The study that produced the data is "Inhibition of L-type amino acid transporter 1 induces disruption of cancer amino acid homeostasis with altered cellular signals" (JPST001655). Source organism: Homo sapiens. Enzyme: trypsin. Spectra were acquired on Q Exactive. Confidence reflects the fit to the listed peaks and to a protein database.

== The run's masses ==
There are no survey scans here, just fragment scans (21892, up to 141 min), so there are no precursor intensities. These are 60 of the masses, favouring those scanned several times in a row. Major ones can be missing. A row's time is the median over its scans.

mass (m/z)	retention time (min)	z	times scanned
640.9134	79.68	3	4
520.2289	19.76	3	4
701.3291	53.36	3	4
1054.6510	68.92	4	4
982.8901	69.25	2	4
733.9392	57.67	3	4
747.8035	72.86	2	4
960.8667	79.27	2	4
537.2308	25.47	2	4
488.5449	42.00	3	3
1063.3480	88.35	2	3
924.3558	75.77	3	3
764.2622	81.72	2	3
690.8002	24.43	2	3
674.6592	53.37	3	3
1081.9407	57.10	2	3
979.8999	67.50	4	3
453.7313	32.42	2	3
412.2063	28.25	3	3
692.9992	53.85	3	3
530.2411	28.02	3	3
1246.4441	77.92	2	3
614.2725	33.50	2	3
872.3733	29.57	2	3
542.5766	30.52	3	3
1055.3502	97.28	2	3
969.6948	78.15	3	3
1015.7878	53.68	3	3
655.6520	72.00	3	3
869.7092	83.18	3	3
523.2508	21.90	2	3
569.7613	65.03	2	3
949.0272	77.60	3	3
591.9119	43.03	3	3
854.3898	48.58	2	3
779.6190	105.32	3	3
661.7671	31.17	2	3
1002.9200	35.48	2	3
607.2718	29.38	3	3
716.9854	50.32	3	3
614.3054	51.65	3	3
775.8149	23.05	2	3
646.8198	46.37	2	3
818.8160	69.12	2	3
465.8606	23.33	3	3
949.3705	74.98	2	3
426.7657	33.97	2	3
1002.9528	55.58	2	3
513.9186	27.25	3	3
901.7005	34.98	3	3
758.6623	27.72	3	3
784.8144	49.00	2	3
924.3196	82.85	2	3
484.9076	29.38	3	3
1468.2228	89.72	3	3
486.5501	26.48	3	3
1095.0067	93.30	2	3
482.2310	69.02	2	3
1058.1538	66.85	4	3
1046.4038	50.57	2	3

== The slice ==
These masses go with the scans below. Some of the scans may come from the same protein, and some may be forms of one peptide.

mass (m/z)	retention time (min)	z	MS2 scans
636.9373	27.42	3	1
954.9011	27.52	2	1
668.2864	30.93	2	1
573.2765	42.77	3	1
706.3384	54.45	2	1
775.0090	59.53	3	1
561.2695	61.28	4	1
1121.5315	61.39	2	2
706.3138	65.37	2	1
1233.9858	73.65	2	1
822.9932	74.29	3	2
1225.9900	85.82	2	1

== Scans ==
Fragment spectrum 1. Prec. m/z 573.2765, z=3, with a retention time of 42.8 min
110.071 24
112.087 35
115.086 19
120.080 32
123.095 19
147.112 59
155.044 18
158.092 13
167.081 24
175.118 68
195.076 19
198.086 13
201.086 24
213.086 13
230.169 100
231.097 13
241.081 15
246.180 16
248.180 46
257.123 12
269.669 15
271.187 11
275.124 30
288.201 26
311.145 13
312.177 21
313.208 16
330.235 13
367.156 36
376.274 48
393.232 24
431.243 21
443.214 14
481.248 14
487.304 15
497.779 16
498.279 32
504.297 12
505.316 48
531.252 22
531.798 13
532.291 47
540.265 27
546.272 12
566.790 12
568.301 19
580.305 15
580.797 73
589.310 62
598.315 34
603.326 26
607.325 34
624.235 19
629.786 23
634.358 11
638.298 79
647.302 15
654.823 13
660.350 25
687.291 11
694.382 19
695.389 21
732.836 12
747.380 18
Matched peaks: nothing assigned
Likeliest peptide: none found

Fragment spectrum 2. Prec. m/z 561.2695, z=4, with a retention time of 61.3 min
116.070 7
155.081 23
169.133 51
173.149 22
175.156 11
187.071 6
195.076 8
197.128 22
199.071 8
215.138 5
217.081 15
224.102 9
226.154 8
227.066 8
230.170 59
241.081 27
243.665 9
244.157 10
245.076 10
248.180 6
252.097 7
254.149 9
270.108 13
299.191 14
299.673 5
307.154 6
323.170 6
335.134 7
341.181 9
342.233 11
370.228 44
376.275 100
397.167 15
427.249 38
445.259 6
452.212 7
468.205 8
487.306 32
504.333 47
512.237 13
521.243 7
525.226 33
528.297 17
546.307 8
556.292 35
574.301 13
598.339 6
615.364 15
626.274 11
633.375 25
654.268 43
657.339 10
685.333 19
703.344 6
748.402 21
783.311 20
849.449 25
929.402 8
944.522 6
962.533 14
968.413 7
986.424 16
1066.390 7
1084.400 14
Matched peaks: 376.28 = y1; 504.33 = y2; 633.38 = y3; 748.40 = y4; 849.45 = y5; 962.53 = y6; 397.17 = b1; 468.21 = b2; 525.23 = b3; 654.27 = b4; 783.31 = b5; 1084.40 = b8; 487.31 = y2-NH3; 244.16 = y2-NH3^2+; 615.36 = y3-H2O; 944.52 = y6-H2O; 657.34 = y10-NH3^2+; 370.23 = b2-H3PO4; 427.25 = b3-H3PO4; 556.29 = b4-H3PO4; 685.33 = b5-H3PO4; 929.40 = b7-H3PO4; 986.42 = b8-H3PO4; 1066.39 = b8-H2O; 626.27 = a4; 155.08 = internal GP; 169.13 = internal PV-CO; 187.07 = internal GE; 197.13 = internal PV; 199.07 = internal TD-H2O; 215.14 = internal LT; 217.08 = internal TD; 227.07 = internal ED-H2O; 245.08 = internal ED; 254.15 = internal GPV; 270.11 = internal DGP; 230.17 = cleaved tag
Likeliest peptide: [TMT6plex]-S[Phospho]AGEEEDGPVLTDEQK[TMT6plex]
Assignment confidence: almost certain

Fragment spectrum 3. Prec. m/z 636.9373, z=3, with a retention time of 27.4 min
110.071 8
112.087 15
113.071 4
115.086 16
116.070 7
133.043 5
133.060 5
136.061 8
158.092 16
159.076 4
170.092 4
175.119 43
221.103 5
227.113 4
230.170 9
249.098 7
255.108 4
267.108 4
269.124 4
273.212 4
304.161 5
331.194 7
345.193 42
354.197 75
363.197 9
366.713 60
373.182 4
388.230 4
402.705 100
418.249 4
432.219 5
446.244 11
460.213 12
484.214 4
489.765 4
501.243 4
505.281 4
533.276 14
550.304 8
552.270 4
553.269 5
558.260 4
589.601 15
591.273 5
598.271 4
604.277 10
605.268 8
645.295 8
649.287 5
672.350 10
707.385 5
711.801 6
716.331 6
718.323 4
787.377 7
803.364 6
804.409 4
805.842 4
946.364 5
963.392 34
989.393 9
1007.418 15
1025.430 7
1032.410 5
Matched peaks: 175.12 = y1; 304.16 = y2; 432.22 = y3; 345.19 = b1; 446.24 = b2; 533.28 = b3; 804.41 = b5; 402.71 = b5^2+; 158.09 = y1-NH3; 501.24 = y4-H2O; 1007.42 = y9-H3PO4; 672.35 = b4-NH3; 787.38 = b5-NH3; 418.25 = a2; 505.28 = a3; 604.28 = parent-H3PO4^3+; 460.21 = internal TSRN[Deamidated]; 112.09 = immonium R-NH3; 133.04 = immonium C(cam); 230.17 = cleaved tag
Likeliest peptide: [TMT6plex]-DTSRN[Deamidated]C[Carbamidomethyl]S[Phospho]ASTSQER
Assignment confidence: more likely than not

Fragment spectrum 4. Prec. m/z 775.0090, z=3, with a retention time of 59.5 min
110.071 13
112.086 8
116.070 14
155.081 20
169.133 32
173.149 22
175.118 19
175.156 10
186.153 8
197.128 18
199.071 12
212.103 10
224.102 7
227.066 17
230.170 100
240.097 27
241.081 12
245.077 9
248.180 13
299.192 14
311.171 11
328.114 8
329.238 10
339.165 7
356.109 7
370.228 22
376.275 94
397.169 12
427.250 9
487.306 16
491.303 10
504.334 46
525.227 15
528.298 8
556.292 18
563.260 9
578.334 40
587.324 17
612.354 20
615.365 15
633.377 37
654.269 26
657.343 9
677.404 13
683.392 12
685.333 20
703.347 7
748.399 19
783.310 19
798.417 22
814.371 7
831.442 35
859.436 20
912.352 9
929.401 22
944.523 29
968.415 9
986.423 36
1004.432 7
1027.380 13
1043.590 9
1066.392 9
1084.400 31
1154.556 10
Matched peaks: 376.28 = y1; 504.33 = y2; 633.38 = y3; 748.40 = y4; 397.17 = b1; 525.23 = b3; 654.27 = b4; 783.31 = b5; 912.35 = b6; 1027.38 = b7; 1084.40 = b8; 487.31 = y2-NH3; 615.37 = y3-H2O; 831.44 = y5-H3PO4; 944.52 = y6-H3PO4; 1043.59 = y7-H3PO4; 370.23 = b2-H3PO4; 427.25 = b3-H3PO4; 556.29 = b4-H3PO4; 685.33 = b5-H3PO4; 814.37 = b6-H3PO4; 986.42 = b8-H3PO4; 1066.39 = b8-H2O; 155.08 = internal GP; 169.13 = internal PV-CO; 197.13 = internal PV; 227.07 = internal ED-H2O; 245.08 = internal ED; 230.17 = cleaved tag
Likeliest peptide: [TMT6plex]-S[Phospho]AGEEEDGPVLT[Phospho]DEQK[TMT6plex] selected as M+1
Assignment confidence: almost certain

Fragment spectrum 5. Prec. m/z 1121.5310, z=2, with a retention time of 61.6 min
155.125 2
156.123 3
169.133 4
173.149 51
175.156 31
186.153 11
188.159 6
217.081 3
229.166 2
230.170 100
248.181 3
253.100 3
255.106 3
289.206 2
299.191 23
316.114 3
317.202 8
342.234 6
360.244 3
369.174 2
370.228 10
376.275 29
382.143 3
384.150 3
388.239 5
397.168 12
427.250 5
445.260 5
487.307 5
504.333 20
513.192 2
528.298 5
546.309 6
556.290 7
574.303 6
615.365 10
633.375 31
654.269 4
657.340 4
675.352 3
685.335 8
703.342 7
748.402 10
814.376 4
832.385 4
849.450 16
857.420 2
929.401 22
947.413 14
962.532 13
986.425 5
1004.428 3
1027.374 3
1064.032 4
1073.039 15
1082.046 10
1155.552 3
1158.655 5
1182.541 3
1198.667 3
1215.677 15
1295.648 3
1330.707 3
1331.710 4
Same neutral mass as scan 2, in a different charge state and at about the same time. The peaks in common include that scan's b1, b4, y1, y2, y3, y4, y5 and y6.
Matched peaks: 376.28 = y1; 504.33 = y2; 633.38 = y3; 748.40 = y4; 849.45 = y5; 962.53 = y6; 1158.66 = y8; 1215.68 = y9; 1330.71 = y10; 397.17 = b1; 654.27 = b4; 1027.37 = b7; 487.31 = y2-NH3; 615.37 = y3-H2O; 657.34 = y10-NH3^2+; 370.23 = b2-H3PO4; 427.25 = b3-H3PO4; 556.29 = b4-H3PO4; 685.34 = b5-H3PO4; 814.38 = b6-H3PO4; 929.40 = b7-H3PO4; 986.43 = b8-H3PO4; 1182.54 = b10-H3PO4; 369.17 = a1; 217.08 = internal TD; 316.11 = internal GEE; 230.17 = cleaved tag; 1331.71 = y10 isotope
Likeliest peptide: [TMT6plex]-S[Phospho]AGEEEDGPVLTDEQK[TMT6plex]
Assignment confidence: almost certain

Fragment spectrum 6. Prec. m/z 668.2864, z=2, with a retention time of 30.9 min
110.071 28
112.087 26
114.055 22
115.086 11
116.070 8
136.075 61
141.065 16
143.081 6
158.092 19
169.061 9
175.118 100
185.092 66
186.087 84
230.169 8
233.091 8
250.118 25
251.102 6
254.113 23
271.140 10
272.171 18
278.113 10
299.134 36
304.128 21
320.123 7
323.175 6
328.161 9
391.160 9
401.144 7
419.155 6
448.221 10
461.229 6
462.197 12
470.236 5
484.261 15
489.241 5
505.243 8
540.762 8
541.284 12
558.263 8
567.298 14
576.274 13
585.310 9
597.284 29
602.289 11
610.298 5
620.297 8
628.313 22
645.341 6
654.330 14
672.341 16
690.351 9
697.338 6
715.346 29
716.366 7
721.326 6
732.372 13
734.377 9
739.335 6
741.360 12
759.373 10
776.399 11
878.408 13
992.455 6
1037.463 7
Matched peaks: 175.12 = y1; 114.06 = b1; 185.09 = b2; 299.13 = b3; 462.20 = b4; 158.09 = y1-NH3; 690.35 = y6-NH3; 776.40 = y7-H3PO4; 470.24 = y8-H3PO4^2+; 271.14 = a3; 112.09 = immonium R-NH3; 136.08 = immonium Y
Likeliest peptide: [Acetyl]-AANYS[Phospho]STSTRR
Assignment confidence: about even
Runners-up: [Acetyl]-AANYSSTS[Phospho]TRR [less likely]; [Acetyl]-AANYSSTST[Phospho]RR [less likely]; [Acetyl]-AANYSST[Phospho]STRR [less likely]
Too few site-determining ions to place the modification firmly.

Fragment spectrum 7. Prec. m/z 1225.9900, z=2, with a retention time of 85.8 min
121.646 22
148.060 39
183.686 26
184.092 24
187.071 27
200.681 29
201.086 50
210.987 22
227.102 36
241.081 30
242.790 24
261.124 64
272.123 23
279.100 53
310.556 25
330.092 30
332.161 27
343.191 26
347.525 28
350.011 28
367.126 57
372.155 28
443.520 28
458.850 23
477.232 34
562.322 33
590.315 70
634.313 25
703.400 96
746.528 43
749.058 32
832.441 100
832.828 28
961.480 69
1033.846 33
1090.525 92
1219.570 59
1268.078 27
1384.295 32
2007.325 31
Matched peaks: 148.06 = y1; 279.10 = y2; 477.23 = b2; 590.32 = b3; 703.40 = b4; 832.44 = b5; 961.48 = b6; 1090.53 = b7; 1219.57 = b8; 562.32 = a3; 187.07 = internal GE; 201.09 = internal EA; 272.12 = internal EAA
Likeliest peptide: [TMT6plex]-SC[Carbamidomethyl]LLEEEEES[Phospho]GEEAAEAME
Assignment confidence: almost certain

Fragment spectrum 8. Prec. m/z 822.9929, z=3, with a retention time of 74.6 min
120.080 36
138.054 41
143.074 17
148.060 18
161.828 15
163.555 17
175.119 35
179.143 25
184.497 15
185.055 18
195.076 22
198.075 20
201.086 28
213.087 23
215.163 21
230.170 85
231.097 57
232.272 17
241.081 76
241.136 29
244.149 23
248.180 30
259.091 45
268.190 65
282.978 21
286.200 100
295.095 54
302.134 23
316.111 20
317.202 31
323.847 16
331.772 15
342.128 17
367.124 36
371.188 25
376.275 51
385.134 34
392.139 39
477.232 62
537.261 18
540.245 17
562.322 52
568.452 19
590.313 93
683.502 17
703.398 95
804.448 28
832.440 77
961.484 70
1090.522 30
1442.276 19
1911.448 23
Compared with scan 7, the neutral mass is about 15.99 Da heavier. Recurring here: that scan's b2, b3, b4, b5, b6, b7 and y1. Shifted by that mass: scan 7's y2 to 295.10.
Matched peaks: 148.06 = y1; 295.10 = y2; 317.20 = b1; 477.23 = b2; 590.31 = b3; 703.40 = b4; 832.44 = b5; 961.48 = b6; 1090.52 = b7; 231.10 = y2-CH4SO; 302.13 = y3-CH4SO; 562.32 = a3; 804.45 = a5; 316.11 = internal GEE; 230.17 = cleaved tag
Likeliest peptide: [TMT6plex]-SC[Carbamidomethyl]LLEEEEES[Phospho]GEEAAEAM[Oxidation]E
Assignment confidence: almost certain

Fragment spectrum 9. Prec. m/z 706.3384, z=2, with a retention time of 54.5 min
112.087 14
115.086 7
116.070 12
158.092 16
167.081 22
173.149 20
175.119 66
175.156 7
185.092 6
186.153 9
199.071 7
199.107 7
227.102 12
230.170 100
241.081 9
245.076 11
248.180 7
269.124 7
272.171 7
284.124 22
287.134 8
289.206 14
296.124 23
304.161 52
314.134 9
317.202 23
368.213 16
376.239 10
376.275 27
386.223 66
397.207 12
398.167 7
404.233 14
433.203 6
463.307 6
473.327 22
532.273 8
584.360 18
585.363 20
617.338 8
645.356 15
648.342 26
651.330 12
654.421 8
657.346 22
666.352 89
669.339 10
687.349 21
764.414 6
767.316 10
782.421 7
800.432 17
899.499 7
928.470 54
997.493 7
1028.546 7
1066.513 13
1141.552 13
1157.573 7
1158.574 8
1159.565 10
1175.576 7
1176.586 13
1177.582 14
Matched peaks: 175.12 = y1; 304.16 = y2; 433.20 = y3; 532.27 = y4; 645.36 = y5; 928.47 = y8; 317.20 = b1; 767.32 = b5; 158.09 = y1-NH3; 287.13 = y2-NH3; 997.49 = y9-H3PO4; 386.22 = b2-H3PO4; 669.34 = b5-H3PO4; 782.42 = b6-H3PO4; 289.21 = a1; 657.35 = parent-H3PO4^2+; 284.12 = internal PGE; 397.21 = internal PGEI; 112.09 = immonium R-NH3; 230.17 = cleaved tag
Likeliest peptide: [TMT6plex]-SS[Phospho]PGEIVEER
Assignment confidence: almost certain

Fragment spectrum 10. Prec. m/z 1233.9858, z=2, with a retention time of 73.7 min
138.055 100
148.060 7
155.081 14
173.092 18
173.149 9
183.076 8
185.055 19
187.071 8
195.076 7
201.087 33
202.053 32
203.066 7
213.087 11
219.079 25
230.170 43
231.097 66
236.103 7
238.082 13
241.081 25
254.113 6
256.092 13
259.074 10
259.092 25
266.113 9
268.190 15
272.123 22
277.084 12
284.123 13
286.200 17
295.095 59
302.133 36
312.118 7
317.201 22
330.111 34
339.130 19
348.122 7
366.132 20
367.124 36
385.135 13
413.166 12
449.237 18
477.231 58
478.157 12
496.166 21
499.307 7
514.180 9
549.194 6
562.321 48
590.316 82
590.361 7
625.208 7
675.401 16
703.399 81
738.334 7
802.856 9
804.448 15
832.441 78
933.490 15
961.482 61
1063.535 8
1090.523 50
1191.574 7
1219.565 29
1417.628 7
The same neutral mass as scan 8, in a different charge state. The peaks in common include that scan's b2, b3, b4, b5, b6, b7, y1 and y2.
Matched peaks: 148.06 = y1; 295.10 = y2; 366.13 = y3; 317.20 = b1; 477.23 = b2; 590.32 = b3; 703.40 = b4; 832.44 = b5; 961.48 = b6; 1090.52 = b7; 1219.57 = b8; 231.10 = y2-CH4SO; 277.08 = y2-H2O; 302.13 = y3-CH4SO; 348.12 = y3-H2O; 1417.63 = b10-H3PO4; 449.24 = a2; 562.32 = a3; 675.40 = a4; 804.45 = a5; 933.49 = a6; 1191.57 = a8; 173.09 = internal EA-CO; 183.08 = internal EA-H2O; 187.07 = internal GE; 201.09 = internal EA; 219.08 = internal AM[Oxidation]; 241.08 = internal EE-H2O; 254.11 = internal EAA-H2O; 259.09 = internal EE; 272.12 = internal EAA; 230.17 = cleaved tag
Likeliest peptide: [TMT6plex]-SC[Carbamidomethyl]LLEEEEES[Phospho]GEEAAEAM[Oxidation]E
Assignment confidence: almost certain

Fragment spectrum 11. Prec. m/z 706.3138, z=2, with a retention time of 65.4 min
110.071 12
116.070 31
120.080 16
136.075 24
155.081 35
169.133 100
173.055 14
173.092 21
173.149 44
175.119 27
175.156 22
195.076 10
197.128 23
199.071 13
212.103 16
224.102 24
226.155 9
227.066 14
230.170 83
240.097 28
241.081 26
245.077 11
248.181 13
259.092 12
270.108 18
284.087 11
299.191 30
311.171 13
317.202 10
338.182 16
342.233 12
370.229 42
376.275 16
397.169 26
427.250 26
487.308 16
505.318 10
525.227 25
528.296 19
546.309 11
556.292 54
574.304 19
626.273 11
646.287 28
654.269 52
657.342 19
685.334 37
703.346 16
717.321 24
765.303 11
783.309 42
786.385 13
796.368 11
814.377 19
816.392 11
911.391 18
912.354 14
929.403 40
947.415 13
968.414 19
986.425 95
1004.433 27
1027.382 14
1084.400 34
Relative to scan 5, the neutral mass is about 830.43 Da lighter. Shared peaks include that scan's b1, b4 and b7.
Matched peaks: 397.17 = b1; 525.23 = b3; 654.27 = b4; 783.31 = b5; 912.35 = b6; 1027.38 = b7; 1084.40 = b8; 370.23 = b2-H3PO4; 427.25 = b3-H3PO4; 556.29 = b4-H3PO4; 685.33 = b5-H3PO4; 765.30 = b5-H2O; 814.38 = b6-H3PO4; 929.40 = b7-H3PO4; 986.43 = b8-H3PO4; 626.27 = a4; 270.11 = internal DGP; 230.17 = cleaved tag
Likeliest peptide: [TMT6plex]-S[Phospho]AGEEEDGPVL
Assignment confidence: almost certain

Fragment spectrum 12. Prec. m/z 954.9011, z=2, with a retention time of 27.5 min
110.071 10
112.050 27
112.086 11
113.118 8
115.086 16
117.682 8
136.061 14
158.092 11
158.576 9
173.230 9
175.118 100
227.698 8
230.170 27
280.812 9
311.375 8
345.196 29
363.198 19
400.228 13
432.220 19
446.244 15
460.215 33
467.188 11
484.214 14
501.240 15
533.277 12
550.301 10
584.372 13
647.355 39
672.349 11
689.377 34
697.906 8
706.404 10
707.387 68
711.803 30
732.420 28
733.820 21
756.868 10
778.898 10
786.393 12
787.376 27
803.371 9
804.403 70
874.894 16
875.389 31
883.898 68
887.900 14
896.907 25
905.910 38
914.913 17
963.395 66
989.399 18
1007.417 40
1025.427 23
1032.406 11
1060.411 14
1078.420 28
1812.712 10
Matched peaks: 175.12 = y1; 432.22 = y3; 345.20 = b1; 446.24 = b2; 533.28 = b3; 689.38 = b4; 804.40 = b5; 158.09 = y1-NH3; 501.24 = y4-H2O; 1007.42 = y9-H3PO4; 733.82 = y13-H3PO4^2+; 672.35 = b4-NH3; 786.39 = b5-H2O; 787.38 = b5-NH3; 905.91 = parent-H3PO4^2+; 460.22 = internal TSRN[Deamidated]; 112.09 = immonium R-NH3; 230.17 = cleaved tag
Likeliest peptide: [TMT6plex]-DTSRN[Deamidated]C[Carbamidomethyl]S[Phospho]ASTSQER
Assignment confidence: more likely than not

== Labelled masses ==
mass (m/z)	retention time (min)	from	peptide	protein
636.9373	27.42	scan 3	[TMT6plex]-DTSRN[Deamidated]C[Carbamidomethyl]S[Phospho]ASTSQER (uncertain)	ARL6IP4 (or a close relative), if the peptide is right
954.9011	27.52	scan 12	[TMT6plex]-DTSRN[Deamidated]C[Carbamidomethyl]S[Phospho]ASTSQER (uncertain)	ARL6IP4 (or a close relative), if the peptide is right
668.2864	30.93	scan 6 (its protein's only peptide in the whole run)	[Acetyl]-AANYS[Phospho]STSTRR (site uncertain)	TMEM43 (rests on one peptide)
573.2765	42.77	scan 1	unknown	-
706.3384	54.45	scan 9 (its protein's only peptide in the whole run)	[TMT6plex]-SS[Phospho]PGEIVEER	N4BP2 (rests on one peptide)
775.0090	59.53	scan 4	[TMT6plex]-S[Phospho]AGEEEDGPVLT[Phospho]DEQK[TMT6plex] selected as M+1	ARL6IP4 (or a close relative)
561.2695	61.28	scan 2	[TMT6plex]-S[Phospho]AGEEEDGPVLTDEQK[TMT6plex]	ARL6IP4 (or a close relative)
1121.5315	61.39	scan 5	[TMT6plex]-S[Phospho]AGEEEDGPVLTDEQK[TMT6plex]	ARL6IP4 (or a close relative)
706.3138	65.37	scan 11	[TMT6plex]-S[Phospho]AGEEEDGPVL	ARL6IP4 (or a close relative)
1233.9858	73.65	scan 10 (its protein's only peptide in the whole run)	[TMT6plex]-SC[Carbamidomethyl]LLEEEEES[Phospho]GEEAAEAM[Oxidation]E	POP5 (rests on one peptide)
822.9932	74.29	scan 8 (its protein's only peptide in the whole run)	[TMT6plex]-SC[Carbamidomethyl]LLEEEEES[Phospho]GEEAAEAM[Oxidation]E	POP5 (rests on one peptide)
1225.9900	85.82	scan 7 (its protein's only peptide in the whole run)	[TMT6plex]-SC[Carbamidomethyl]LLEEEEES[Phospho]GEEAAEAME	POP5 (rests on one peptide)

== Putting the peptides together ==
- Scans 2, 4, 5 and 11: 2 peptides of Isoform 3 of ADP-ribosylation factor-like protein 6-interacting protein 4 (ARL6IP4, Q66PJ3-3). These scans cover residues 313-328 of its 402 residues. Each could also come from a close relative. Scans 3 and 12 may belong here too.